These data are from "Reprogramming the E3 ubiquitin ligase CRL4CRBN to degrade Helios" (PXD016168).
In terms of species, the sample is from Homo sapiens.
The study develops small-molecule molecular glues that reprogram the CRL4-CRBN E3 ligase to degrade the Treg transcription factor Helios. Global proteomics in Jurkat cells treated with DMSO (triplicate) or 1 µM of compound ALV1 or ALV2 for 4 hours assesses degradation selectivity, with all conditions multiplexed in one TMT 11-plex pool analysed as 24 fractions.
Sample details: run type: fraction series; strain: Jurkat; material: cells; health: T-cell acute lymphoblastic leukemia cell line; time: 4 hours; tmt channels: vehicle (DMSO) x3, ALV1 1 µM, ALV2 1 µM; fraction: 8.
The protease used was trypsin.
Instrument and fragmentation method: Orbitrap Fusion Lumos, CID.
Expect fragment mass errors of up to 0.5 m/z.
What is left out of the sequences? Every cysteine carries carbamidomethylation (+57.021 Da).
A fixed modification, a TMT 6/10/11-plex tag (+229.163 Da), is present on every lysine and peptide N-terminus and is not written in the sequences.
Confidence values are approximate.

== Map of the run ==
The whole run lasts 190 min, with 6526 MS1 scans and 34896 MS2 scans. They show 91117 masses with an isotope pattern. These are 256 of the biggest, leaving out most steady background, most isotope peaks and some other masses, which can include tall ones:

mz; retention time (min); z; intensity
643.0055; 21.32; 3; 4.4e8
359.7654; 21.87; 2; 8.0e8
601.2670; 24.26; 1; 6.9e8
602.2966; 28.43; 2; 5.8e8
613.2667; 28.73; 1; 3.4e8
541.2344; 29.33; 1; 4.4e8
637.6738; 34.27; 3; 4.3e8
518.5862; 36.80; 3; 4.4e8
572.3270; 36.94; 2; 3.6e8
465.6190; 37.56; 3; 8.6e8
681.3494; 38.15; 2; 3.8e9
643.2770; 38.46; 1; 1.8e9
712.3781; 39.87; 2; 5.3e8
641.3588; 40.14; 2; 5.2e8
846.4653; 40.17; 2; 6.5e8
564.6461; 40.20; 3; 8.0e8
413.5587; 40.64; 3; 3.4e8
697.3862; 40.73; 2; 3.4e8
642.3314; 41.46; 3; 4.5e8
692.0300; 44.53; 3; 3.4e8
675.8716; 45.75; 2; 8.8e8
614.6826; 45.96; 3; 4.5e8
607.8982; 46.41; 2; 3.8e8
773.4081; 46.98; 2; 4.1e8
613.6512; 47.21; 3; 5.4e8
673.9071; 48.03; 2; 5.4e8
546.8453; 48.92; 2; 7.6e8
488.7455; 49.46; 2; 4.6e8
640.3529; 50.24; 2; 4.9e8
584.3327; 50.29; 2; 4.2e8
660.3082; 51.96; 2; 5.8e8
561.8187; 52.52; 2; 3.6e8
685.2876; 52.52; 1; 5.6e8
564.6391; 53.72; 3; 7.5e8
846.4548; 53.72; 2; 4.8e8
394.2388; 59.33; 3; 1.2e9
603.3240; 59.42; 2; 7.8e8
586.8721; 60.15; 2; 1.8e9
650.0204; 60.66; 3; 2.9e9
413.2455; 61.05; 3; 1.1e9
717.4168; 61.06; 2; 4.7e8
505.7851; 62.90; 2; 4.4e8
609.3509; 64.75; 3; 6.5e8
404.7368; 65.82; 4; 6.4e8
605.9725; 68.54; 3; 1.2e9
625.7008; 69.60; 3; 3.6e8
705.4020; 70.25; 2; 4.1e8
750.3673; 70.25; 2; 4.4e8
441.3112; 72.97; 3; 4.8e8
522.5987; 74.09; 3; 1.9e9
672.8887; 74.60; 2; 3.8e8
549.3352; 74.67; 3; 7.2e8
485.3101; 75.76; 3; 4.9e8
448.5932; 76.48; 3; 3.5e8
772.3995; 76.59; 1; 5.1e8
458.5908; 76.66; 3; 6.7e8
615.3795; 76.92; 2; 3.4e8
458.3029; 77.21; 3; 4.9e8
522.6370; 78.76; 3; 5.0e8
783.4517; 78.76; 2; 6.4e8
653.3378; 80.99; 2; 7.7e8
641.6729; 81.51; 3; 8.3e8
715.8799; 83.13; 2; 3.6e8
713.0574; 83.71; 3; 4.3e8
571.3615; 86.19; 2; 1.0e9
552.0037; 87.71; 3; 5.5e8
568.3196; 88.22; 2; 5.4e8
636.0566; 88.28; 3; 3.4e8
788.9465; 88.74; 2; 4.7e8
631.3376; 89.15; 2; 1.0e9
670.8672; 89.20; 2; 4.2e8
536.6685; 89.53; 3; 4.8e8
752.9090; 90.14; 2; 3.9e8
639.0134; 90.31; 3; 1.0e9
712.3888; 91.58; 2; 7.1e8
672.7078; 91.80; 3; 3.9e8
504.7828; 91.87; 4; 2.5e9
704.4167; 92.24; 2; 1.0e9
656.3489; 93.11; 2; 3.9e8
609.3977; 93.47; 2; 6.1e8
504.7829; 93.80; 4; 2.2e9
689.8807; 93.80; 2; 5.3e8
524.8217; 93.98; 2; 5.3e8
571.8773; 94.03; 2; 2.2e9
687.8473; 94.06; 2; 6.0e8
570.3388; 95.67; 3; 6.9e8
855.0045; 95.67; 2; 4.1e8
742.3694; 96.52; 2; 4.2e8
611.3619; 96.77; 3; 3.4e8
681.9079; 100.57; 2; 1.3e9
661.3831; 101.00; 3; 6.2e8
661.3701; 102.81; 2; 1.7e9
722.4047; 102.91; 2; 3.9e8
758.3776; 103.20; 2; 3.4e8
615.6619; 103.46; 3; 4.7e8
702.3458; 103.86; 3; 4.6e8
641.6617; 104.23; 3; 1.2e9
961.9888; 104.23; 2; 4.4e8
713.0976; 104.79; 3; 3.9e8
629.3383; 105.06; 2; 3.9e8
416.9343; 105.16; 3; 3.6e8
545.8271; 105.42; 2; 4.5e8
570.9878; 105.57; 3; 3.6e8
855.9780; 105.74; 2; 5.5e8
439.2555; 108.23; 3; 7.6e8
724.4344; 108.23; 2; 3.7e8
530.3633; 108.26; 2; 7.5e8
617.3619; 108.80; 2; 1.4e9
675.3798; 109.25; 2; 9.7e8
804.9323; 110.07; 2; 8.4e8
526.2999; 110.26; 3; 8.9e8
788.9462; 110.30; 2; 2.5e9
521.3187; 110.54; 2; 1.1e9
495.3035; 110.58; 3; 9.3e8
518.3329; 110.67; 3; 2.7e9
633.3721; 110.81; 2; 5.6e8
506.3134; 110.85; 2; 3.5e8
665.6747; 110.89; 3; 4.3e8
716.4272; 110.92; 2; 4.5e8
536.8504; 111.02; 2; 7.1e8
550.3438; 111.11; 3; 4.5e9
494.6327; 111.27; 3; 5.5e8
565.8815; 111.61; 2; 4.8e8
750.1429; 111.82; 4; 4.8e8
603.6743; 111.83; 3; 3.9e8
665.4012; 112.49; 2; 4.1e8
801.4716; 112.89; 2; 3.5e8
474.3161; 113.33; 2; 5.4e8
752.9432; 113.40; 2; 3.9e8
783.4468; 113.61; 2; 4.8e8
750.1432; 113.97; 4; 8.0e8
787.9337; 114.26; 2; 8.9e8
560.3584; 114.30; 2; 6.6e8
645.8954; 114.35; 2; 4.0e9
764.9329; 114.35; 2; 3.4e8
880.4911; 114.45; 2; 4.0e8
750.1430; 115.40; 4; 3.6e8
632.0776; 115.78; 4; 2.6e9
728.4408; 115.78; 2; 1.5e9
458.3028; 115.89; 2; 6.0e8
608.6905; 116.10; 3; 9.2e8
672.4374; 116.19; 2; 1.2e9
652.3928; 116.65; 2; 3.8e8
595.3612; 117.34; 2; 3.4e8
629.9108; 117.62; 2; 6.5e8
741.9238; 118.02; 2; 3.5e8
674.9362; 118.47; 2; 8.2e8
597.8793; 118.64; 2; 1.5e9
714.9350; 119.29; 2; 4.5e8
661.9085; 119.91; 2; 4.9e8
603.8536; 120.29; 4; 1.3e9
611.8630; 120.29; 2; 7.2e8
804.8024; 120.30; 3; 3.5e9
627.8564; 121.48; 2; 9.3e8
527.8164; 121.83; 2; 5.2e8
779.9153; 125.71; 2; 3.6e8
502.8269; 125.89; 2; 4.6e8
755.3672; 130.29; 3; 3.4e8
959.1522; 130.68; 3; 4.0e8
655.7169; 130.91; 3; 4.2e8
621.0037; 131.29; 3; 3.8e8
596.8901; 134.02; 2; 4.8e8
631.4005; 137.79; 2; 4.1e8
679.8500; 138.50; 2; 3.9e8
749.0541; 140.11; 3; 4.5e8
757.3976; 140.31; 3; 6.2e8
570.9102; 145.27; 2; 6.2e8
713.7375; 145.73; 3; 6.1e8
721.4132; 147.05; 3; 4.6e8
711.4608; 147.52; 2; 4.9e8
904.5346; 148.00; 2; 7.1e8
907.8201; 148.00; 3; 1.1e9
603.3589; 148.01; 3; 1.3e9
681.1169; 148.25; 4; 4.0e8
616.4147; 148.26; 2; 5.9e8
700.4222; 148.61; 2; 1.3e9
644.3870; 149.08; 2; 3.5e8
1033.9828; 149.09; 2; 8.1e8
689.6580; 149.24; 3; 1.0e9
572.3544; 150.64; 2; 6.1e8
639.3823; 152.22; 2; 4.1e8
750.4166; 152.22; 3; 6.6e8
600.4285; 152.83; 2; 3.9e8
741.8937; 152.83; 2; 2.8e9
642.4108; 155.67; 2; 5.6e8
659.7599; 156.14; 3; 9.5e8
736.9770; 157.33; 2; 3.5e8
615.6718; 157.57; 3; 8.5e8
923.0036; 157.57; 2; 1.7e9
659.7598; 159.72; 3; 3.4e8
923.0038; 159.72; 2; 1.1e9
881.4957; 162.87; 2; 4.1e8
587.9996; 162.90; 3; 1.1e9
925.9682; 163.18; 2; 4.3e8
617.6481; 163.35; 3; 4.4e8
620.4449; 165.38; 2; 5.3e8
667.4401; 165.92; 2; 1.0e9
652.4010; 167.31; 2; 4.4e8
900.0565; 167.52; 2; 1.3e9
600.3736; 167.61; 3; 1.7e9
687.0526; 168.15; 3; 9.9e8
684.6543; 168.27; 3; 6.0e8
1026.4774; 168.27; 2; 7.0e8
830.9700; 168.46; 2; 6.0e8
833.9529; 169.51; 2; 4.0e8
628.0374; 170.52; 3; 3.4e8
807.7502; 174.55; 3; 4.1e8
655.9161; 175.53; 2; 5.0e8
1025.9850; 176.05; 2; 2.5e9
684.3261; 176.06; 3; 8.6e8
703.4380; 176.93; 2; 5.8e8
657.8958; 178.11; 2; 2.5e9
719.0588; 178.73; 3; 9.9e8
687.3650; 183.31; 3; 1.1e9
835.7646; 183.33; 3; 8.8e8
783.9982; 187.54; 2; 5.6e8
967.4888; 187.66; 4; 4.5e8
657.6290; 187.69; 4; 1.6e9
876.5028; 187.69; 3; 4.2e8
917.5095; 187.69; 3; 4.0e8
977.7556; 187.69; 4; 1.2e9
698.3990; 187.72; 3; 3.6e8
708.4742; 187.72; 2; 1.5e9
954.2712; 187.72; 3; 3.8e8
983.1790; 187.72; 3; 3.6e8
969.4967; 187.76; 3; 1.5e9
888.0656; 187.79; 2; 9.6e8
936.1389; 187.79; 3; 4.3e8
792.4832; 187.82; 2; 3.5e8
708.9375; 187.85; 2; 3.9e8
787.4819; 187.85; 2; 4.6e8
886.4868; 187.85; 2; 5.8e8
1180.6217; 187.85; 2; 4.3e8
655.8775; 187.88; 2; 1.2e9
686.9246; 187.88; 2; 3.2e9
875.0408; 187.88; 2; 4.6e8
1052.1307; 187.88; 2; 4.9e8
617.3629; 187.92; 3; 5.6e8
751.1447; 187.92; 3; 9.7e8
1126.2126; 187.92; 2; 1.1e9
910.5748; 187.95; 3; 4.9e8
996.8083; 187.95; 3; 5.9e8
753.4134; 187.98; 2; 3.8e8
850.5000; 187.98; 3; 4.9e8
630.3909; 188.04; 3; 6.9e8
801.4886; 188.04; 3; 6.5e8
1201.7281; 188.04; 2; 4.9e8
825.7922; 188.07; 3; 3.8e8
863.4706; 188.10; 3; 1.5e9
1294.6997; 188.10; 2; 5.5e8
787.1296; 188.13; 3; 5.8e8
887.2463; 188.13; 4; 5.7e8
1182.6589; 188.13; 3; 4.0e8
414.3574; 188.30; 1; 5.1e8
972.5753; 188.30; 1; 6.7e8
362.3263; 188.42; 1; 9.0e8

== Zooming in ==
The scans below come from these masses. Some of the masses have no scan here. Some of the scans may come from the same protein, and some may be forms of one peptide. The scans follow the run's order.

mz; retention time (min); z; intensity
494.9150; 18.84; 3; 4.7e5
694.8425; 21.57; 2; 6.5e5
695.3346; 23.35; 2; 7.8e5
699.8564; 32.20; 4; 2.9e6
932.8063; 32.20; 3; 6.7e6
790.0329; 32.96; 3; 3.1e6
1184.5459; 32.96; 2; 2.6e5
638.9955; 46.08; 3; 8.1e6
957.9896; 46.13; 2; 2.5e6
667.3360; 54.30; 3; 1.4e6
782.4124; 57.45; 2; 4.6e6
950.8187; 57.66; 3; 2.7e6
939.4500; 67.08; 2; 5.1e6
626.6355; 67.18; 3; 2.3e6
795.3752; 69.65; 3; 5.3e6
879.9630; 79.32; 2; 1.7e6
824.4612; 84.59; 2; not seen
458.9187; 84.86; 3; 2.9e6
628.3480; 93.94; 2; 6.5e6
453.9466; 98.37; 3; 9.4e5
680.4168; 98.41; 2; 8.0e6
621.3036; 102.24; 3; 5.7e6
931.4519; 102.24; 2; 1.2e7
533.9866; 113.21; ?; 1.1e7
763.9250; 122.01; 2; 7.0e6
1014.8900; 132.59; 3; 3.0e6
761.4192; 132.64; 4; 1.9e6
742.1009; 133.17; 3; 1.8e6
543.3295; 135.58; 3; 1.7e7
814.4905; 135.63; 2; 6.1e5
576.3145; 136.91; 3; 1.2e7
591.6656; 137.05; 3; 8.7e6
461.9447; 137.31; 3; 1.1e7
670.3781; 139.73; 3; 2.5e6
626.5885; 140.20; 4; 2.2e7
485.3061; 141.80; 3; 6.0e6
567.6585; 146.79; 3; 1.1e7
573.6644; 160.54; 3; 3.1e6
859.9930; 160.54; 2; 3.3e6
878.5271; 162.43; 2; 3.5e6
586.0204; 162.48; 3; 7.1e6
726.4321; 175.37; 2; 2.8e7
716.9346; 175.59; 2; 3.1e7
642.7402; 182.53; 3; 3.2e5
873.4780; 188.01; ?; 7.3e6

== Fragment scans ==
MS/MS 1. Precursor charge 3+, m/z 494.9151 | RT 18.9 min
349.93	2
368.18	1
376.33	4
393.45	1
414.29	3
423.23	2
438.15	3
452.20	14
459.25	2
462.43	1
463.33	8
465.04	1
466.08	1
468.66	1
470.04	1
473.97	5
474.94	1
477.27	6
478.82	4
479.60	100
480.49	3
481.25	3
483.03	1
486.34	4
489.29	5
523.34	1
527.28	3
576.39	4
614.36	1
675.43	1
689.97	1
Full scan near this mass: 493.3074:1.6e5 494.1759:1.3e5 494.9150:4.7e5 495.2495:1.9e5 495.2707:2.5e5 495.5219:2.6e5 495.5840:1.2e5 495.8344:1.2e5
Top candidate: EHDSFDM[Oxidation]K (prob. 0.90)
Protein: tRNA (32-2'-O)-methyltransferase regulator THADA (THADA, Q6YHU6)
Identified fragments: 376.33 y1+, 423.23 b5++

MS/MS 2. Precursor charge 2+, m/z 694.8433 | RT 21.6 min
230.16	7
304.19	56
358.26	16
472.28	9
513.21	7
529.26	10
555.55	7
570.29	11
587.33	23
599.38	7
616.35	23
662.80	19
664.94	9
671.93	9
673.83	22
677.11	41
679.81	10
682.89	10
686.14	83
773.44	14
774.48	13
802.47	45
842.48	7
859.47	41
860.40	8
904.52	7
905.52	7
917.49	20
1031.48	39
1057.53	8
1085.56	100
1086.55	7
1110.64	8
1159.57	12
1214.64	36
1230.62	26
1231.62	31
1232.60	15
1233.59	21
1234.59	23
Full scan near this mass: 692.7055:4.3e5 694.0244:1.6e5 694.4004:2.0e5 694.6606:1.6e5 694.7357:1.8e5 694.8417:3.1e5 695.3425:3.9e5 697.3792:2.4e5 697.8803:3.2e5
Top candidate: QNGSWGPEER (prob. 0.99)
Protein: Galectin-9 (LGALS9, O00182)
Identified fragments: 304.19 y2+, 358.26 b1+, 472.28 b2+, 513.21 y4-NH3+, 529.26 b3+, 570.29 y5-NH3+, 587.33 y5+, 599.38 b4-NH3+, 616.35 b4+, 686.14 precursor-H2O++, 773.44 y6+, 802.47 b5+, 859.47 b6+, 917.49 y8+, 1031.48 y9+, 1057.53 a8+, 1085.56 b8+, 1086.55 b8+ iso1, 1214.64 b9+

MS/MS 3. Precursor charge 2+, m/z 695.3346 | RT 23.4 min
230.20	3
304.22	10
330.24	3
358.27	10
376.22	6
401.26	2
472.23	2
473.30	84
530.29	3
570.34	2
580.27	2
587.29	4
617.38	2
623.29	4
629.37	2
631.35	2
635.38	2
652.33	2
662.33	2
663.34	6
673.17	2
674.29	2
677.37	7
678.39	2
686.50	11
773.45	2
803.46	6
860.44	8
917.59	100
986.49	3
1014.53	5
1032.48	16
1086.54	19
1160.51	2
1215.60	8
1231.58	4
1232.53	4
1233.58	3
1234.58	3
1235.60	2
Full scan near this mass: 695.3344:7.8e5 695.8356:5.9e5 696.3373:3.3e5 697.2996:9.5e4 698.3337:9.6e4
Against scan 2, this peptide measures about 0.98 Da heavier. The peaks in common include that scan's b1+, y2+, y5+, y6+ and y8+.
Top candidate: QN[Deamidated]GSWGPEER (prob. 0.98)
Protein: Galectin-9 (LGALS9, O00182)
Identified fragments: 304.22 y2+, 330.24 a1+, 358.27 b1+, 473.30 b2+, 570.34 y5-NH3+, 587.29 y5+, 617.38 b4+, 686.50 precursor-H2O++, 773.45 y6+, 803.46 b5+, 860.44 y7+ or b6+, 917.59 y8+, 1014.53 y9-H2O+, 1032.48 y9+, 1086.54 b8+, 1215.60 b9+

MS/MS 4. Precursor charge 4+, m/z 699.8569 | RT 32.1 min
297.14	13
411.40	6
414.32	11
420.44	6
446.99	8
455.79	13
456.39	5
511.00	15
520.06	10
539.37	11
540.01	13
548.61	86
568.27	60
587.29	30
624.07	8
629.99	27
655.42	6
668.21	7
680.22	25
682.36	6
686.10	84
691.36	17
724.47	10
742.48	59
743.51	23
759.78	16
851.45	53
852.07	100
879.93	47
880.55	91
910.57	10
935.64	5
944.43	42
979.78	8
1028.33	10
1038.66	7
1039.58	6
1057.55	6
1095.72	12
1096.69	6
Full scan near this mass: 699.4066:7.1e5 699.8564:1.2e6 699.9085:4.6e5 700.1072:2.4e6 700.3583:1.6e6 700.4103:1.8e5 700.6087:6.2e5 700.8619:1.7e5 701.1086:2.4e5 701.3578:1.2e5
Top candidate: ALPSGSPAQGPSGNRPQSTGLSCQGR (prob. 0.90)
Protein: PHD and RING finger domain-containing protein 1 (PHRF1, Q9P1Y6)
Identified fragments: 414.32 b2+, 420.44 b7++, 455.79 b8++, 568.27 y16+++, 587.29 y17+++, 629.99 y18+++, 655.42 b5+, 686.10 y20+++, 724.47 b6-H2O+, 742.48 b6+, 743.51 b6+ iso1, 759.78 y14++, 851.45 y16++, 879.93 y17++, 910.57 b8+, 944.43 y18++, 979.78 y19++, 1028.33 y20++, 1038.66 b9+, 1095.72 b10+ or b21++

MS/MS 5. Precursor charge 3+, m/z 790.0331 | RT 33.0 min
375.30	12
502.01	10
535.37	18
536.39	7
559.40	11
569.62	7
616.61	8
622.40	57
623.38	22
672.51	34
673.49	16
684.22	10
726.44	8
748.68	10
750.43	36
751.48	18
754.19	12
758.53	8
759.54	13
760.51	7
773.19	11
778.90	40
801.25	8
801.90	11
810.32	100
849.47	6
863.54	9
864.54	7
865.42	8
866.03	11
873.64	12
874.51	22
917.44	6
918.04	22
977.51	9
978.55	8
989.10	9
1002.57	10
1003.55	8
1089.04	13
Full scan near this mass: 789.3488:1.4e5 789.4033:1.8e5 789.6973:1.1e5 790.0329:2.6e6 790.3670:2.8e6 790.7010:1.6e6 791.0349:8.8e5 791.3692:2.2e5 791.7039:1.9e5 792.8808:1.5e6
Top candidate: NSQISNENDCNLQSCSLR (prob. 0.99)
Protein: RecQ-mediated genome instability protein 1 (RMI1, Q9H9A7)
Identified fragments: 375.30 y3+, 502.01 b7++, 535.37 y4+, 536.39 y4+ iso1, 559.40 b3+, 569.62 y9++, 616.61 b9++, 622.40 y5+, 623.38 y5+ iso1, 672.51 b4+, 673.49 b4+ iso1, 684.22 y11++, 748.68 y12++, 750.43 y6+, 751.48 y6+ iso1, 759.54 b5+, 760.51 b5+ iso1, 810.32 b12++, 863.54 y7+, 873.64 b6+, 917.44 b14++, 977.51 y8+, 1002.57 b7+

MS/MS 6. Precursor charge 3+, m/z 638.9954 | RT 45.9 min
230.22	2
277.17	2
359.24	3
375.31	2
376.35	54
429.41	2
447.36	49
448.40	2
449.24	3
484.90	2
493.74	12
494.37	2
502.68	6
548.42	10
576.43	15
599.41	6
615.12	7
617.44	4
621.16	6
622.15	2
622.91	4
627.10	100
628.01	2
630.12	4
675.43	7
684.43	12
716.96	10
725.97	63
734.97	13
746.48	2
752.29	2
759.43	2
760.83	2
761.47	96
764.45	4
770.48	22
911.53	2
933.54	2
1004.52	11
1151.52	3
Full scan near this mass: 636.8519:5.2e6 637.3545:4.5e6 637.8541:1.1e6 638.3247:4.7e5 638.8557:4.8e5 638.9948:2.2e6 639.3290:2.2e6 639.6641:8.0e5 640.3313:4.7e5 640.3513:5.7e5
Top candidate: EPSDTSSAFESTAK (prob. 0.99)
Protein: Nuclear receptor coactivator 7 (NCOA7, Q8NI08)
Identified fragments: 359.24 b1+, 376.35 y1+, 429.41 y2-H2O+, 447.36 y2+, 448.40 y2+ iso1, 493.74 b8-H2O++, 548.42 y3+, 576.43 b9++, 617.44 y4-H2O+, 675.43 b11-H2O++, 684.43 b11++, 725.97 b12-H2O++, 734.97 b12++, 759.43 b5+, 761.47 b13-H2O++, 764.45 y5+, 911.53 y6+, 933.54 b7+, 1004.52 b8+, 1151.52 b9+

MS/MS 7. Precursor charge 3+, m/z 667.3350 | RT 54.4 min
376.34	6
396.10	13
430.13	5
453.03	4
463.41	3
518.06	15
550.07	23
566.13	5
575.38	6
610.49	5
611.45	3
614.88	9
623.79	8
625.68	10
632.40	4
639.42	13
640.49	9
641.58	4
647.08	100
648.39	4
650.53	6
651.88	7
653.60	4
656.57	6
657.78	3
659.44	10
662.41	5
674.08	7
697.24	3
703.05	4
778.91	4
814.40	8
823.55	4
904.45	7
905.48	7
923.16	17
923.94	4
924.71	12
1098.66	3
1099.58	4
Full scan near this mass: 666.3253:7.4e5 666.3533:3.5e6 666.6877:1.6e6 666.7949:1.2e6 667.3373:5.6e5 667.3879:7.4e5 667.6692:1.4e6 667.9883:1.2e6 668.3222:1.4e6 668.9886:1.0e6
Top candidate: no reliable match

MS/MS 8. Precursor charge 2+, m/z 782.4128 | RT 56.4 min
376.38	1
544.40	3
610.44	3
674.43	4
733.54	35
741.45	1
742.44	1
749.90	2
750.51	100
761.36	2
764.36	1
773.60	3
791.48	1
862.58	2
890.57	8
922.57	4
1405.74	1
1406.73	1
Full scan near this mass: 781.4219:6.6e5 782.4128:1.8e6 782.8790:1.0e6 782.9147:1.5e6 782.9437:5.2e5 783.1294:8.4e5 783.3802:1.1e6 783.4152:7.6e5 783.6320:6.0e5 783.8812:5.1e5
Top candidate: GGVSGFGVPPASM[Oxidation]R (prob. 0.60) / other (prob. 0.40)
Protein: Derlin-1 (DERL1, Q9BUN8), if the peptide is right
Identified fragments: 674.43 y6+, 791.48 b7+, 890.57 b8+

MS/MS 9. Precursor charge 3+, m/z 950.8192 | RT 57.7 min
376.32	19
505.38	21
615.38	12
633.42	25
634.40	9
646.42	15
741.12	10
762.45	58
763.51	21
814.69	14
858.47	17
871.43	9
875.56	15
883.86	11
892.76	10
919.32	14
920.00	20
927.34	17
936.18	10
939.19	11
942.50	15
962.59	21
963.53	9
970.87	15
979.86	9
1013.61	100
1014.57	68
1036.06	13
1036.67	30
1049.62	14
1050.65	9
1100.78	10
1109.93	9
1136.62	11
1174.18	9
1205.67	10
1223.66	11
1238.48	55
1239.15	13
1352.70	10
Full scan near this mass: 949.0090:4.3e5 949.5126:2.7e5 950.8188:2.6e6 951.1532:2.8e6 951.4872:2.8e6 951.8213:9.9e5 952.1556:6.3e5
Top candidate: SQNSPQAAPTSSLESSSSIEQEK (prob. 0.99)
Protein: Myotubularin-related protein 13 (SBF2, Q86WG5)
Identified fragments: 376.32 y1+, 505.38 y2+, 615.38 y3-H2O+, 633.42 y3+, 634.40 y3+ iso1, 646.42 b4+, 741.12 b13-H2O++, 762.45 y4+, 763.51 y4+ iso1, 814.69 b14++, 871.43 b6+ or y14++, 875.56 y5+, 936.18 b17-H2O++, 942.50 b7+, 962.59 y6+, 963.53 y6+ iso1, 1013.61 b8+, 1014.57 b8+ iso1, 1036.06 b19-H2O++, 1049.62 y7+, 1050.65 y7+ iso1, 1100.78 b20-H2O++, 1109.93 b20++, 1136.62 y8+, 1205.67 y9-H2O+, 1223.66 y9+, 1238.48 b22++, 1352.70 y10+

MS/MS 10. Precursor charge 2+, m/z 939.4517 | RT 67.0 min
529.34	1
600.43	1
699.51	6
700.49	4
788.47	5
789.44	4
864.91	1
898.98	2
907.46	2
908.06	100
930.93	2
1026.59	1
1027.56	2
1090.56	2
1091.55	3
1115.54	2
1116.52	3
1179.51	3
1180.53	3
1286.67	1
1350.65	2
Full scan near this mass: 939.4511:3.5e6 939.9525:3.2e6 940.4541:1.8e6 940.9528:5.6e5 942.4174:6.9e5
Top candidate: EGAWDM[Oxidation]EDVAPTGVR (prob. 0.90)
Protein: PHD and RING finger domain-containing protein 1 (PHRF1, Q9P1Y6)
Identified fragments: 529.34 y5+, 600.43 y6+, 699.51 y7+, 788.47 b5+, 1179.51 b8+

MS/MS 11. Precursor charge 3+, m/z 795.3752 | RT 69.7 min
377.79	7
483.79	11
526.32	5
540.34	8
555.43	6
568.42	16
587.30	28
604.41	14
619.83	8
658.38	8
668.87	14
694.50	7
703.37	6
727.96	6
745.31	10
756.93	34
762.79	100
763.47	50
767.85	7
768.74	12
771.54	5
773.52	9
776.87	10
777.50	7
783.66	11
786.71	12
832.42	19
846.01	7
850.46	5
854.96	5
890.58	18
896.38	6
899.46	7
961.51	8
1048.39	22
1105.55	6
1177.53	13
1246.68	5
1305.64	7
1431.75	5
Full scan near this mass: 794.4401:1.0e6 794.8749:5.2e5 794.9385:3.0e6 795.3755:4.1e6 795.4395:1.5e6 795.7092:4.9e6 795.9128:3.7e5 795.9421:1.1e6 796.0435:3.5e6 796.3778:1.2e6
Top candidate: RVT[Phospho]WNLQESESSAPAEDR (prob. 0.98)
Protein: PHD and RING finger domain-containing protein 1 (PHRF1, Q9P1Y6)
Identified fragments: 377.79 b4-H3PO4++, 483.79 b5++, 540.34 b6++, 555.43 b7-H3PO4++, 568.42 b3-H3PO4+, 587.30 y5+, 604.41 b7++, 619.83 b8-H3PO4++, 658.38 y6+, 668.87 b8++, 703.37 b9-H2O++, 727.96 b10-H3PO4++, 745.31 y7+, 762.79 precursor-H3PO4+++, 767.85 b10-H2O++, 771.54 b11-H3PO4++, 776.87 b10++, 832.42 y8+, 850.46 b13-H3PO4++, 854.96 b12-H2O++, 890.58 b13-H2O++, 961.51 y9+, 1048.39 y10+ or b16++, 1105.55 b17++, 1177.53 y11+, 1305.64 y12+

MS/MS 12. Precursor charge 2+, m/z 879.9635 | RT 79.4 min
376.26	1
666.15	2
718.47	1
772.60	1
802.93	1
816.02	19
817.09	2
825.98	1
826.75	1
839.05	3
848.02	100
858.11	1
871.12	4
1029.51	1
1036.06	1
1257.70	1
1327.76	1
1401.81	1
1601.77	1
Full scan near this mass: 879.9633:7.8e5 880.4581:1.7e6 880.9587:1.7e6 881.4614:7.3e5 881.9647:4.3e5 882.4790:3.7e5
Top candidate: EM[Oxidation]M[Oxidation]TTWTLQK (prob. 0.60) / other (prob. 0.40)
Protein: Endoplasmic reticulum aminopeptidase 2 (ERAP2, Q6P179), if the peptide is right
Identified fragments: 376.26 y1+, 718.47 y4+, 871.12 precursor-H2O++

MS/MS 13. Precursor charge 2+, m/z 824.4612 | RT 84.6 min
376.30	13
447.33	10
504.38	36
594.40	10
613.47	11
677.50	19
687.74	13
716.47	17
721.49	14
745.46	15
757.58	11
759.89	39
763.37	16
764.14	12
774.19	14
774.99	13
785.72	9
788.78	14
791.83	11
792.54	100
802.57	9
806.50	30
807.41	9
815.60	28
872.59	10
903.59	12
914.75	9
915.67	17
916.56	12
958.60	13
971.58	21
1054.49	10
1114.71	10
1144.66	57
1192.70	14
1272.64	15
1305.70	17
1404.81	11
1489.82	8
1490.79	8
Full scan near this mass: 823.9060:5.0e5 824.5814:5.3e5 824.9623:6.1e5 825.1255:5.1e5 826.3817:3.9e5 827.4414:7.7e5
Top candidate: ILCEGNLDQK (prob. 0.99)
Protein: tRNA (32-2'-O)-methyltransferase regulator THADA (THADA, Q6YHU6)
Identified fragments: 376.30 y1+, 504.38 y2+, 745.46 b4+, 802.57 b5+, 815.60 precursor-H2O++, 903.59 y6+, 916.56 b6+, 1144.66 b8+, 1192.70 y8+, 1272.64 b9+, 1305.70 y9+

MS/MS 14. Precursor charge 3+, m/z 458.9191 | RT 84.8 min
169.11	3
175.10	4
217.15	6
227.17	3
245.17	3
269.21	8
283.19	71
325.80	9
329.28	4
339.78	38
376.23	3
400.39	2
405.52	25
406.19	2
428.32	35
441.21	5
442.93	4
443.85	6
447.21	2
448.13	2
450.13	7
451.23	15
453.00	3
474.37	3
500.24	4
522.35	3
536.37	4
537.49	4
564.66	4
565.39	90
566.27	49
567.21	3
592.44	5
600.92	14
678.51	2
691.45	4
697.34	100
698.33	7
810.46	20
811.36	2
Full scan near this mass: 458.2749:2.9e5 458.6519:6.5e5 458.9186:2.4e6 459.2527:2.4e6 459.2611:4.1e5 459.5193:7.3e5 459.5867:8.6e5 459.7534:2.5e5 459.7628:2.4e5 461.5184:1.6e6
Top candidate: VVHIMDFQ[Deamidated]R (prob. 0.98)
Protein: Matrin-3 (MATR3, P43243)
Identified fragments: 175.10 y1+, 283.19 b3++, 329.28 b1+, 339.78 b4++, 400.39 a2+, 405.52 b5++ or y6++, 428.32 b2+, 451.23 y3+, 474.37 y7++, 536.37 b7++, 565.39 b3+, 600.92 b8++, 678.51 b4+, 697.34 y5+, 698.33 y5+ iso1, 810.46 y6+, 811.36 y6+ iso1

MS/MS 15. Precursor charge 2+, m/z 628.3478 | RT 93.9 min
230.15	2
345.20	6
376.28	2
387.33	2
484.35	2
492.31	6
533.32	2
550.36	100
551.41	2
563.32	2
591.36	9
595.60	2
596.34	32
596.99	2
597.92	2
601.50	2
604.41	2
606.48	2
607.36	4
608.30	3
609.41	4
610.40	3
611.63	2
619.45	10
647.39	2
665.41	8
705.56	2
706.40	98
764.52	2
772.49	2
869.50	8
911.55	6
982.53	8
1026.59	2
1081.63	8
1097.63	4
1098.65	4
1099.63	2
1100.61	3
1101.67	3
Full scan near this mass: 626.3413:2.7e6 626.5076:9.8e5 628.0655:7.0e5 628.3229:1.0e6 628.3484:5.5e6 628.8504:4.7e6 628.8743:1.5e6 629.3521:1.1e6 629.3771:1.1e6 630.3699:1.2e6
Top candidate: DFVN[Deamidated]YLVR (prob. 0.99)
Protein: ATP-dependent RNA helicase A (DHX9, Q08211)
Identified fragments: 345.20 b1+, 387.33 y3+, 492.31 b2+, 550.36 y4+, 551.41 y4+ iso1, 563.32 a3+, 591.36 b3+, 619.45 precursor-H2O++, 665.41 y5+, 706.40 b4+, 764.52 y6+, 869.50 b5+, 911.55 y7+, 982.53 b6+, 1081.63 b7+

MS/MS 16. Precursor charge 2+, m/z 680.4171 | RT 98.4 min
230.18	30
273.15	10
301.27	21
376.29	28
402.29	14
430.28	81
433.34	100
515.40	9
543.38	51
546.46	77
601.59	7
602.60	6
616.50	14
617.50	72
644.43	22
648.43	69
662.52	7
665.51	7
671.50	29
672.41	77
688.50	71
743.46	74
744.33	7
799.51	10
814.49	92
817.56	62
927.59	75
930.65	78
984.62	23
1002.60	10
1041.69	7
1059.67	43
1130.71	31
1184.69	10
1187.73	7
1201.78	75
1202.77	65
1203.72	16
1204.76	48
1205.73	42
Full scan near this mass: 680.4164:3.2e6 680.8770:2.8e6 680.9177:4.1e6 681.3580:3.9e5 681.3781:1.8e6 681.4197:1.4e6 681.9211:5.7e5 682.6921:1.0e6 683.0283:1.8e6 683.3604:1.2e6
Top candidate: AELEAALGK (prob. 0.99)
Protein: Vacuolar ATPase assembly protein VMA12 (VMA12, Q8N511) (or a close relative)
Identified fragments: 273.15 a1+, 301.27 b1+, 376.29 y1+, 402.29 a2+, 430.28 b2+, 433.34 y2+, 515.40 a3+, 543.38 b3+, 546.46 y3+, 617.50 y4+, 644.43 a4+, 672.41 b4+, 688.50 y5+, 743.46 b5+, 744.33 b5+ iso1, 799.51 y6-H2O+, 814.49 b6+, 817.56 y6+, 927.59 b7+, 930.65 y7+, 984.62 b8+, 1041.69 y8-H2O+, 1059.67 y8+

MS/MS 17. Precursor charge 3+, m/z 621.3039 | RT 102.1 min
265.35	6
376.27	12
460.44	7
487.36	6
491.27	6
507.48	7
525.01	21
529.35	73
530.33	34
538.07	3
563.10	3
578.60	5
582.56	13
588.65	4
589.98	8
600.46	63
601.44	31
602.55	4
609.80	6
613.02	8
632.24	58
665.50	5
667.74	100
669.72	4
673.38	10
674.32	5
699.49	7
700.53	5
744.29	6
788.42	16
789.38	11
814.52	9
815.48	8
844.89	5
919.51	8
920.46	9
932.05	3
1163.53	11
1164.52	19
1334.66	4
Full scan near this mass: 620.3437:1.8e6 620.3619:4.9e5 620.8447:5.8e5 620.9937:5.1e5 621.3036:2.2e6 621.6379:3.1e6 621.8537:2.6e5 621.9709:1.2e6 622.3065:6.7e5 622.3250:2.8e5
Compared with scan 10, the neutral mass is about 16.00 Da lighter. Shared peaks include scan 10's b5+, y5+, y6+ and y7+. Moved by the same mass: that scan's b8+ to 1163.53.
Top candidate: EGAWDMEDVAPTGVR (prob. 0.99)
Protein: PHD and RING finger domain-containing protein 1 (PHRF1, Q9P1Y6)
Identified fragments: 265.35 y5++, 487.36 b3+, 525.01 b7++, 529.35 y5+, 530.33 y5+ iso1, 538.07 y10++, 582.56 b8++, 600.46 y6+, 601.44 y6+ iso1, 632.24 b9++, 667.74 b10++, 673.38 b4+, 674.32 b4+ iso1, 699.49 y7+, 788.42 b5+, 789.38 b5+ iso1, 814.52 y8+, 919.51 b6+, 1163.53 b8+

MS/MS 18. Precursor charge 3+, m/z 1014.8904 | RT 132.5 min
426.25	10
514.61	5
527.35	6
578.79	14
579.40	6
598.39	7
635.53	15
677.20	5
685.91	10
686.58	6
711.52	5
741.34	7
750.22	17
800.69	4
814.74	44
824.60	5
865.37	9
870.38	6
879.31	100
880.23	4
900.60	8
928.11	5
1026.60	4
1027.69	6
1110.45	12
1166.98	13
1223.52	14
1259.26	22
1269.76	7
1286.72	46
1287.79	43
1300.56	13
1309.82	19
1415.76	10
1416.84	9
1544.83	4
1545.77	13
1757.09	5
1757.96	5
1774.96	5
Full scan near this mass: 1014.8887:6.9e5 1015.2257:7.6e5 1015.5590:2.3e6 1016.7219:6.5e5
Top candidate: KQQAIELTQEEPYSDIIATPGPR (prob. 0.99)
Protein: Double-strand-break repair protein rad21 homolog (RAD21, O60216)
Identified fragments: 426.25 y4+, 514.61 b5++, 527.35 y5+, 578.79 b6++, 598.39 y6+, 635.53 b7++ or y12-NH3++, 685.91 b8++, 711.52 y7+, 750.22 b9++, 814.74 b10++, 824.60 y8+, 879.31 b11++, 1026.60 y10+, 1027.69 b5+, 1110.45 b15++, 1166.98 b16++, 1223.52 b17++, 1269.76 b7+, 1286.72 y12+, 1287.79 y12+ iso1, 1300.56 b19-H2O++ or b19-NH3++, 1415.76 y13+, 1416.84 y13+ iso1, 1544.83 y14+, 1757.09 b11+, 1757.96 b11+ iso1

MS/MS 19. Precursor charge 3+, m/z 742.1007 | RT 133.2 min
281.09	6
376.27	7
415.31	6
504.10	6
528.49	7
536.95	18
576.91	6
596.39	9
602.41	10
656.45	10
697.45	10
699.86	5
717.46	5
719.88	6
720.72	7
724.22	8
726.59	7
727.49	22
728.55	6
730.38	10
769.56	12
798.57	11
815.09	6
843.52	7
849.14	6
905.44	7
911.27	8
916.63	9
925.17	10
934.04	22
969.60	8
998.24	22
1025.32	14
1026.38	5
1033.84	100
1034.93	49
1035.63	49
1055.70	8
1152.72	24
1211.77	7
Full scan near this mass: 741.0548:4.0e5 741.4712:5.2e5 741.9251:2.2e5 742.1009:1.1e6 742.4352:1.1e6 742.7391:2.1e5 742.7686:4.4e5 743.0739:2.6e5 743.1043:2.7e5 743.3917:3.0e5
Top candidate: GAGLQLFRPSGITTGYK (prob. 0.99)
Protein: Beta-1,4-galactosyltransferase 7 (B4GALT7, Q9UBV7)
Identified fragments: 376.27 y1+, 415.31 b3+, 536.95 b8++, 596.39 y3+, 656.45 b5+, 697.45 y4+, 769.56 b6+, 798.57 y5+, 815.09 b14++, 843.52 b15++, 849.14 y13++, 916.63 b7+, 925.17 b16++ or y15-H2O++, 934.04 y15++, 969.60 y16++, 1055.70 y8+, 1152.72 y9+

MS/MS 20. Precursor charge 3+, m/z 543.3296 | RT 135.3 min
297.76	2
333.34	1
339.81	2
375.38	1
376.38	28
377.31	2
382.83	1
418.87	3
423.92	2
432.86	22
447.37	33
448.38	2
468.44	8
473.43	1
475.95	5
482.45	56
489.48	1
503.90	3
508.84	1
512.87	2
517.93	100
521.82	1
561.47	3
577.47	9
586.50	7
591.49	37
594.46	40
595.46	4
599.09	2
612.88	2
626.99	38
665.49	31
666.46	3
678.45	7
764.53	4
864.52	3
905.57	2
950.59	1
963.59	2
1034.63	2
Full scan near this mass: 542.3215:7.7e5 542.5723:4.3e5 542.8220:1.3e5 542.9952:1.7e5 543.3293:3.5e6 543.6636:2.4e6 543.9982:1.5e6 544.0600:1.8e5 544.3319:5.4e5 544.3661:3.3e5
Top candidate: PHTLWVAFAK (prob. 0.99)
Protein: Pre-mRNA-splicing factor SYF1 (XAB2, Q9HCS7)
Identified fragments: 297.76 y3++, 376.38 y1+, 377.31 y1+ iso1, 423.92 b5-H2O++, 432.86 b5++, 447.37 y2+, 448.38 y2+ iso1, 475.95 y6++, 482.45 b6++, 517.93 b7++, 577.47 y3-NH3+, 591.49 b8++, 594.46 y3+, 595.46 y3+ iso1, 626.99 b9++, 665.49 y4+, 666.46 y4+ iso1, 678.45 b4+, 764.53 y5+, 864.52 b5+, 950.59 y6+, 963.59 b6+, 1034.63 b7+

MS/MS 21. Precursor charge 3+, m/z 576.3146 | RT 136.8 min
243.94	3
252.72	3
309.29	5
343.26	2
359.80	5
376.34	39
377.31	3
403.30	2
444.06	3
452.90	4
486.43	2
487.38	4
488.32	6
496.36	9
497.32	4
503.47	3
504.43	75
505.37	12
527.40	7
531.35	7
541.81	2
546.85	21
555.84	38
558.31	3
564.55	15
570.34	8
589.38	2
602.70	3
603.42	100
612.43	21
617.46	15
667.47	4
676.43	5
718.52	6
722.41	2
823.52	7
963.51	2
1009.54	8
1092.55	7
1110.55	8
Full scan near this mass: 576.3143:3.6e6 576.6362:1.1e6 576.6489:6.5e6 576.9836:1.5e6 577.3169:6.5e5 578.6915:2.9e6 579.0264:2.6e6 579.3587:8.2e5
Top candidate: EMMTTWTLQK (prob. 0.99)
Protein: Endoplasmic reticulum aminopeptidase 2 (ERAP2, Q6P179)
Identified fragments: 252.72 y2++, 309.29 y3++, 359.80 y4++, 376.34 y1+, 377.31 y1+ iso1, 403.30 b5-H2O++, 452.90 y5++, 486.43 y2-H2O+, 487.38 y2-NH3+, 496.36 b6-H2O++, 503.47 y6++, 504.43 y2+, 546.85 b7-H2O++, 555.84 b7++, 570.34 precursor-H2O+++, 603.42 b8-H2O++ or b3-H2O+, 612.43 b8++, 617.46 y3+, 667.47 b9-H2O++, 718.52 y4+, 722.41 b4+, 823.52 b5+, 1009.54 b6+, 1092.55 b7-H2O+, 1110.55 b7+

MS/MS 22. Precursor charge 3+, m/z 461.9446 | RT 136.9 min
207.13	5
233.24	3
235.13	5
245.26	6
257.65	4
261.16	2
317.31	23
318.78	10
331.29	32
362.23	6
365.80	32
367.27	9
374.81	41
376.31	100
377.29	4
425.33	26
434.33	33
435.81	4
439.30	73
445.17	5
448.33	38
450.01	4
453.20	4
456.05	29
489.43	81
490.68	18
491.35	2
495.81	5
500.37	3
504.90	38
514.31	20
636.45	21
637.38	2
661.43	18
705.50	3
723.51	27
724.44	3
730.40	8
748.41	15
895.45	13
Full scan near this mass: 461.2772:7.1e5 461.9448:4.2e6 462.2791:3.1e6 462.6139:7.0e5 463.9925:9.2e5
Top candidate: HFFSFLK (prob. 0.99)
Protein: Protein MMS22-like (MMS22L, Q6ZRQ5)
Identified fragments: 245.26 y2++, 257.65 b2++, 318.78 y3++, 331.29 b3++, 362.23 y4++, 365.80 b4-H2O++, 367.27 b1+, 374.81 b4++, 376.31 y1+, 377.29 y1+ iso1, 435.81 y5++, 439.30 b5-H2O++, 448.33 b5++, 456.05 precursor-H2O+++, 489.43 y2+, 495.81 b6-H2O++, 500.37 y6-H2O++, 504.90 b6++, 514.31 b2+, 636.45 y3+, 637.38 y3+ iso1, 661.43 b3+, 705.50 y4-H2O+, 723.51 y4+, 724.44 y4+ iso1, 730.40 b4-H2O+, 748.41 b4+, 895.45 b5+

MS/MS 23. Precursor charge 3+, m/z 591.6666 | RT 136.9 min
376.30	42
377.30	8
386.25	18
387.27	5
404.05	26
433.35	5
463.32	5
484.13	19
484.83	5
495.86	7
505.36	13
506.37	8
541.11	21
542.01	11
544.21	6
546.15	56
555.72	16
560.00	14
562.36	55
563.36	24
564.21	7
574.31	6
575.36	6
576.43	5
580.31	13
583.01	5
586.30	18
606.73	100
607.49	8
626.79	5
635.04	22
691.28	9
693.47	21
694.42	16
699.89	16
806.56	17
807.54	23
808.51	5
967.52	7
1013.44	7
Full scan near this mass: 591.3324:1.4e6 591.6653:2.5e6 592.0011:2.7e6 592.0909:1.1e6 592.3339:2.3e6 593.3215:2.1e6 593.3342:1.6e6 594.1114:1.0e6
Top candidate: GVPPLLCNMGEK (prob. 0.99)
Protein: tRNA (32-2'-O)-methyltransferase regulator THADA (THADA, Q6YHU6)
Identified fragments: 376.30 y1+, 377.30 y1+ iso1, 386.25 b2+, 387.27 b2+ iso1, 404.05 b6++, 484.13 b7++ or y6++, 505.36 y2+, 541.11 b8++ or y7++, 562.36 y3+, 563.36 y3+ iso1, 580.31 b4+, 606.73 b9++, 635.04 b10++, 693.47 b5+ or y4+, 806.56 b6+, 807.54 y5+, 808.51 y5+ iso1, 967.52 y6+

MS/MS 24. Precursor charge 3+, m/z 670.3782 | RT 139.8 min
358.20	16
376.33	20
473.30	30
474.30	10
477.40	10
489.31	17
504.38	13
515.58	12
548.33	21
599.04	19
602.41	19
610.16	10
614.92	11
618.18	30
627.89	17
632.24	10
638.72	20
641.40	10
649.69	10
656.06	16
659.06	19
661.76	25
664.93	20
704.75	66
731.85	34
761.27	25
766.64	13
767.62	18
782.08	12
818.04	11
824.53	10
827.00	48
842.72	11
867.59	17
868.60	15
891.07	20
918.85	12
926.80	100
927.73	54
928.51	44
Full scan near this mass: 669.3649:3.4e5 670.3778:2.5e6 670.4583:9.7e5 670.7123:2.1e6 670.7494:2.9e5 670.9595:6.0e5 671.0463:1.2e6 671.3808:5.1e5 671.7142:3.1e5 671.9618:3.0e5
Top candidate: unidentified

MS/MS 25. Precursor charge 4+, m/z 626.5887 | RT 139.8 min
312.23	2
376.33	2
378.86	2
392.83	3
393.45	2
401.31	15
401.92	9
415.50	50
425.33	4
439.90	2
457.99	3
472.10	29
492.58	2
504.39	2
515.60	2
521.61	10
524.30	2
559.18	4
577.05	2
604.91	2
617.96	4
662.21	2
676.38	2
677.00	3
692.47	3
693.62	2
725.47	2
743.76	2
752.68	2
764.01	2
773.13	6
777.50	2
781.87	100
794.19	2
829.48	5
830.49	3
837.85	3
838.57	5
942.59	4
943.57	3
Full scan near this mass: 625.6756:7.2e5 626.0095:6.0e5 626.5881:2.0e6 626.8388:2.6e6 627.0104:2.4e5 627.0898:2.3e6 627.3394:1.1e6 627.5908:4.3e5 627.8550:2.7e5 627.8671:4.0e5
Top candidate: YLWHIPLTYSTSSSNVIHR (prob. 0.99)
Protein: Endoplasmic reticulum aminopeptidase 2 (ERAP2, Q6P179)
Identified fragments: 415.50 b4++, 425.33 y3+, 472.10 b5++, 521.61 y14+++, 692.47 b3+, 725.47 y6+, 781.87 y14++, 829.48 b4+, 830.49 b4+ iso1, 942.59 b5+, 943.57 b5+ iso1

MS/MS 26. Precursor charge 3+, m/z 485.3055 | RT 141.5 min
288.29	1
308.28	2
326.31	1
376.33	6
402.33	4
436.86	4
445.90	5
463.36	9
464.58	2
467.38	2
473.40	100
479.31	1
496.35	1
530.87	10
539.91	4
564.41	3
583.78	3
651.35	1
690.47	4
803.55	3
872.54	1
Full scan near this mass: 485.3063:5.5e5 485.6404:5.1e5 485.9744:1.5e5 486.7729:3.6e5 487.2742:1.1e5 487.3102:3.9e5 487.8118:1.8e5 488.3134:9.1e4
Top candidate: ILYALSTSK (prob. 0.99)
Protein: Endoplasmic reticulum aminopeptidase 2 (ERAP2, Q6P179)
Identified fragments: 376.33 y1+, 402.33 b5++, 436.86 b6-H2O++, 445.90 b6++, 463.36 y2+, 530.87 b8-H2O++, 539.91 b8++, 564.41 y3+, 651.35 y4+, 690.47 b4+, 803.55 b5+

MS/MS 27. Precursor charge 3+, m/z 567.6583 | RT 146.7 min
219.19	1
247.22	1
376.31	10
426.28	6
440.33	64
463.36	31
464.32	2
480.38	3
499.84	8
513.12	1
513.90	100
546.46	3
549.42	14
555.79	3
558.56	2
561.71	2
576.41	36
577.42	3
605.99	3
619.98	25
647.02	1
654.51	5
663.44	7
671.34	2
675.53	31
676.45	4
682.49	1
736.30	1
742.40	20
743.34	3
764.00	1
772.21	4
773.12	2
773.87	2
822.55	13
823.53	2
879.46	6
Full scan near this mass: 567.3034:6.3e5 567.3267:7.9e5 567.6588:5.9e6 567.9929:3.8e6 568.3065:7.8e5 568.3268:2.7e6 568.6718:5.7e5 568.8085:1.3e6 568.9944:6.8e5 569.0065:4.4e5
Top candidate: MFYAHFVLSK (prob. 0.99)
Protein: Double-strand-break repair protein rad21 homolog (RAD21, O60216)
Identified fragments: 376.31 y1+, 440.33 b5++, 463.36 y2+, 464.32 y2+ iso1, 513.90 b6++, 561.71 precursor-H2O+++, 576.41 y3+, 577.42 y3+ iso1, 619.98 b8++, 654.51 b9-H2O++, 663.44 b9++, 671.34 b3+, 675.53 y4+, 676.45 y4+ iso1, 742.40 b4+, 743.34 b4+ iso1, 822.55 y5+, 823.53 y5+ iso1, 879.46 b5+

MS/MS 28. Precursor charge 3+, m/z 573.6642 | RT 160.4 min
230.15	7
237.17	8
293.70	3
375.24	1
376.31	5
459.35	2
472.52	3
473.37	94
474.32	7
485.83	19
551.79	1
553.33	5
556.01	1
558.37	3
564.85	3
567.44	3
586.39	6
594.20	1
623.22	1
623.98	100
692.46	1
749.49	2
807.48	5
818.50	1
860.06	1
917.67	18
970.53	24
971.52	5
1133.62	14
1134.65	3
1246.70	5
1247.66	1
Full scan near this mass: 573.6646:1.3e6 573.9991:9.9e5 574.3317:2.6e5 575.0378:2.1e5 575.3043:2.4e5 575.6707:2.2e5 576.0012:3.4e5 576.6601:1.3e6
Top candidate: SYVIDYYLPK (prob. 0.99)
Protein: tRNA (32-2'-O)-methyltransferase regulator THADA (THADA, Q6YHU6)
Identified fragments: 237.17 y2++, 293.70 y3++, 376.31 y1+, 473.37 y2+, 474.32 y2+ iso1, 485.83 b6++, 558.37 b7-H2O++, 567.44 b7++, 586.39 y3+, 623.98 b8++, 692.46 b4+, 749.49 y4+, 807.48 b5+, 970.53 b6+, 971.52 b6+ iso1, 1133.62 b7+, 1134.65 b7+ iso1, 1246.70 b8+, 1247.66 b8+ iso1

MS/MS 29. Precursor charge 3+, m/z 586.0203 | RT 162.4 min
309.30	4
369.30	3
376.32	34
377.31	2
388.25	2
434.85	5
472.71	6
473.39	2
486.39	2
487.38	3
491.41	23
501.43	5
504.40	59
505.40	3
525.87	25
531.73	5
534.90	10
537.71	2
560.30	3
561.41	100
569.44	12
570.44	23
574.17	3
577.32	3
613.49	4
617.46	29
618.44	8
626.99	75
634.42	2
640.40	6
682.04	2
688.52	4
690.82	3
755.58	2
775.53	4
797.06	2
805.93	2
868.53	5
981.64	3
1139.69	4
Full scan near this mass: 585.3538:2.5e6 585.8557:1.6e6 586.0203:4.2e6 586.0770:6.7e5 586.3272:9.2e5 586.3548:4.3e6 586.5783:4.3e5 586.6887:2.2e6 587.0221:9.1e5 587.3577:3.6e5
Top candidate: ELPAPMLSAIQK (prob. 0.99)
Protein: Protein MMS22-like (MMS22L, Q6ZRQ5)
Identified fragments: 309.30 y3++, 376.32 y1+, 377.31 y1+ iso1, 434.85 b6++, 486.39 y2-H2O+, 487.38 y2-NH3+, 491.41 b7++, 501.43 y7-H2O++, 504.40 y2+, 505.40 y2+ iso1, 525.87 b8-H2O++, 534.90 b8++, 561.41 b9-H2O++, 569.44 b3+, 570.44 b9++, 617.46 y3+, 618.44 y3+ iso1, 626.99 b10++, 640.40 b4+, 682.04 b11-H2O++, 688.52 y4+, 775.53 y5+, 868.53 b6+, 981.64 b7+, 1139.69 b9+

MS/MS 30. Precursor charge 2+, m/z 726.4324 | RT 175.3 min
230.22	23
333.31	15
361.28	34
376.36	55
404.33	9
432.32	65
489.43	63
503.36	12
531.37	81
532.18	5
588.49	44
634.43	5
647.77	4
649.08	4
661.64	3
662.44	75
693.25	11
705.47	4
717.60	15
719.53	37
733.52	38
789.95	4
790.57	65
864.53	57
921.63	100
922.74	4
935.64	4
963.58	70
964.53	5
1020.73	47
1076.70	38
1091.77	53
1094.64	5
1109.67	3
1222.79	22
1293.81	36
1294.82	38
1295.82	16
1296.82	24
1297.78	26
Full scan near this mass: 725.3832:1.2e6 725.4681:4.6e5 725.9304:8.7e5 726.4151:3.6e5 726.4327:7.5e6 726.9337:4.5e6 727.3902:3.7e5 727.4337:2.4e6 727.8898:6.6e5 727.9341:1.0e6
Top candidate: MAVMAMVIK (prob. 0.99)
Protein: 5'-deoxynucleotidase HDDC2 (HDDC2, Q7Z4H3)
Identified fragments: 333.31 a1+, 361.28 b1+, 376.36 y1+, 404.33 a2+, 432.32 b2+, 489.43 y2+, 503.36 a3+, 531.37 b3+, 532.18 b3+ iso1, 588.49 y3+, 634.43 a4+, 662.44 b4+, 705.47 a5+, 717.60 precursor-H2O++, 719.53 y4+, 733.52 b5+, 790.57 y5+, 864.53 b6+, 921.63 y6+, 922.74 y6+ iso1, 935.64 a7+, 963.58 b7+, 964.53 b7+ iso1, 1020.73 y7+, 1076.70 b8+, 1091.77 y8+

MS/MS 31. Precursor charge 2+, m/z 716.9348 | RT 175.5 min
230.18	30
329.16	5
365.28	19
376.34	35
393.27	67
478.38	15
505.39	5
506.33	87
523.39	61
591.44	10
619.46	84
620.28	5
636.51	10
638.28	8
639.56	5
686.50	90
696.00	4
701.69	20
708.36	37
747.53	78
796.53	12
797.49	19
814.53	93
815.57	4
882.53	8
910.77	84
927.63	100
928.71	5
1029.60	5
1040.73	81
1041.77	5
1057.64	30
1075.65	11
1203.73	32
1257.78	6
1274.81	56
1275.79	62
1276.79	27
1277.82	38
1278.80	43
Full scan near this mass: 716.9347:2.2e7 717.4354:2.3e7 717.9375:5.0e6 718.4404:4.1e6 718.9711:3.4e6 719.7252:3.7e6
Top candidate: YLLQYFK (prob. 0.99)
Protein: Endoplasmic reticulum aminopeptidase 2 (ERAP2, Q6P179)
Identified fragments: 365.28 a1+, 376.34 y1+, 393.27 b1+, 478.38 a2+, 505.39 y2-H2O+, 506.33 b2+, 523.39 y2+, 591.44 a3+, 619.46 b3+, 620.28 b3+ iso1, 686.50 y3+, 708.36 precursor-H2O++, 747.53 b4+, 796.53 y4-H2O+, 797.49 y4-NH3+, 814.53 y4+, 815.57 y4+ iso1, 882.53 a5+, 927.63 y5+, 928.71 y5+ iso1, 1029.60 a6+, 1040.73 y6+, 1041.77 y6+ iso1, 1057.64 b6+

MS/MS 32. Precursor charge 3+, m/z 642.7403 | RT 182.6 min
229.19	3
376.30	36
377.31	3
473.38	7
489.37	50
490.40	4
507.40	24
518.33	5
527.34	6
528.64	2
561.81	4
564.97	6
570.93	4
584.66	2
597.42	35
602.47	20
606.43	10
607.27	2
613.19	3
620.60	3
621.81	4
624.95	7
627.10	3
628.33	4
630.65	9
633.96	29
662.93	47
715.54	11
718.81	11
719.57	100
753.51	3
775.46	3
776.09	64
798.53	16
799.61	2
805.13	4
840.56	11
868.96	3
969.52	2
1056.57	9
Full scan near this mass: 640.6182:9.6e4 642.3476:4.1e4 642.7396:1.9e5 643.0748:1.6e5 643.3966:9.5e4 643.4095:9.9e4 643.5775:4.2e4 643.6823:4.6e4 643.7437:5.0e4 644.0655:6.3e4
Top candidate: QIEVVPSASALIIK (prob. 0.90)
Protein: Large ribosomal subunit protein uL11 (RPL12, P30050)
Identified fragments: 376.30 y1+, 377.31 y1+ iso1, 489.37 y2+, 490.40 y2+ iso1, 507.40 y8-H2O++, 518.33 b8-H2O++, 527.34 b8++, 561.81 b9-H2O++, 564.97 y9++, 570.93 b9++, 597.42 b10-H2O++, 602.47 y3+, 606.43 b10++, 662.93 b11++, 715.54 y4+, 719.57 b12++, 776.09 b13++, 798.53 b5+, 799.61 b5+ iso1

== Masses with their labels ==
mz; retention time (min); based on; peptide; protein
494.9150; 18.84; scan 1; EHDSFDM[Oxidation]K; THADA
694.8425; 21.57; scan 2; QNGSWGPEER; LGALS9
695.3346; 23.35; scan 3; QN[Deamidated]GSWGPEER; LGALS9
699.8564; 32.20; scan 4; ALPSGSPAQGPSGNRPQSTGLSCQGR; PHRF1
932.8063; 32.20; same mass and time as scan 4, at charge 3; ALPSGSPAQGPSGNRPQSTGLSCQGR; PHRF1
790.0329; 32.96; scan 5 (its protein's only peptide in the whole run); NSQISNENDCNLQSCSLR; RMI1 (rests on one peptide)
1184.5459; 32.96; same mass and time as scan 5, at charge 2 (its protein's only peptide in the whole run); NSQISNENDCNLQSCSLR; RMI1 (rests on one peptide)
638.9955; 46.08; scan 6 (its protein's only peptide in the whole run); EPSDTSSAFESTAK; NCOA7 (rests on one peptide)
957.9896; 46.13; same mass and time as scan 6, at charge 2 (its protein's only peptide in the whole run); EPSDTSSAFESTAK; NCOA7 (rests on one peptide)
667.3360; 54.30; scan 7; unassigned; -
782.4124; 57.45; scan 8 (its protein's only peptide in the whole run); GGVSGFGVPPASM[Oxidation]R (uncertain); DERL1, if the peptide is right (rests on one peptide)
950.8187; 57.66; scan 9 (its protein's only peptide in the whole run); SQNSPQAAPTSSLESSSSIEQEK; SBF2 (rests on one peptide)
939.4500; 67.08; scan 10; EGAWDM[Oxidation]EDVAPTGVR; PHRF1
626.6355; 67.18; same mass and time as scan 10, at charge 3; EGAWDM[Oxidation]EDVAPTGVR; PHRF1
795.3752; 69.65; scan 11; RVT[Phospho]WNLQESESSAPAEDR; PHRF1
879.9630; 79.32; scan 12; EM[Oxidation]M[Oxidation]TTWTLQK (uncertain); ERAP2, if the peptide is right
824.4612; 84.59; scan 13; ILCEGNLDQK; THADA
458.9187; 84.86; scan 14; VVHIMDFQ[Deamidated]R; MATR3
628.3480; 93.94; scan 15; DFVN[Deamidated]YLVR; DHX9
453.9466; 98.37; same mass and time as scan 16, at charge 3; AELEAALGK; VMA12 (or a close relative)
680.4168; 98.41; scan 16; AELEAALGK; VMA12 (or a close relative)
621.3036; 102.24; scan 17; EGAWDMEDVAPTGVR; PHRF1
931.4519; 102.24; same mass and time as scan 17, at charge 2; EGAWDMEDVAPTGVR; PHRF1
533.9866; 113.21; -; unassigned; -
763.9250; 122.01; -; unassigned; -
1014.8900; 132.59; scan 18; KQQAIELTQEEPYSDIIATPGPR; RAD21
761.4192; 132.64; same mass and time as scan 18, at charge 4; KQQAIELTQEEPYSDIIATPGPR; RAD21
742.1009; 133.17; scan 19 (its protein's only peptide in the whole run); GAGLQLFRPSGITTGYK; B4GALT7 (rests on one peptide)
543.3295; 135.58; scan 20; PHTLWVAFAK; XAB2
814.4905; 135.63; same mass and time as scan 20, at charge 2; PHTLWVAFAK; XAB2
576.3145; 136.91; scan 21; EMMTTWTLQK; ERAP2
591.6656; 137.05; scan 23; GVPPLLCNMGEK; THADA
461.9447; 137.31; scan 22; HFFSFLK; MMS22L
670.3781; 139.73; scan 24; unassigned; -
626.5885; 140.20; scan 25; YLWHIPLTYSTSSSNVIHR; ERAP2
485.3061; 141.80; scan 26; ILYALSTSK; ERAP2
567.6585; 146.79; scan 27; MFYAHFVLSK; RAD21
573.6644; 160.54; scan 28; SYVIDYYLPK; THADA
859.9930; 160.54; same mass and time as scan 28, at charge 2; SYVIDYYLPK; THADA
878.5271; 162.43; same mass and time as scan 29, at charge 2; ELPAPMLSAIQK; MMS22L
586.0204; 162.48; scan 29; ELPAPMLSAIQK; MMS22L
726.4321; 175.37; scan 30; MAVMAMVIK; HDDC2
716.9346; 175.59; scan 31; YLLQYFK; ERAP2
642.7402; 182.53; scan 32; QIEVVPSASALIIK; RPL12
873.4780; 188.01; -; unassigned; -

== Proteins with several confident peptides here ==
- Scans 1, 13, 23 and 28: 4 peptides of tRNA (32-2'-O)-methyltransferase regulator THADA (THADA, Q6YHU6). These scans cover residues 533-552, 1012-1019 and 1579-1590 of its 1953 residues.
- Scans 4, 10, 11 and 17: 3 peptides of PHD and RING finger domain-containing protein 1 (PHRF1, Q9P1Y6). These scans cover residues 563-588, 1402-1419 and 1433-1447 of its 1649 residues.
- Scans 18 and 27: 2 peptides of Double-strand-break repair protein rad21 homolog (RAD21, O60216). These scans cover residues 1-10 and 605-627 of its 631 residues.
- Scans 21, 25, 26 and 31: 4 peptides of Endoplasmic reticulum aminopeptidase 2 (ERAP2, Q6P179). These scans cover residues 536-545, 584-602, 725-731 and 824-832 of its 960 residues. Scan 12 may belong here too.
- Scans 22 and 29: 2 peptides of Protein MMS22-like (MMS22L, Q6ZRQ5). These scans cover residues 720-726 and 985-996 of its 1243 residues.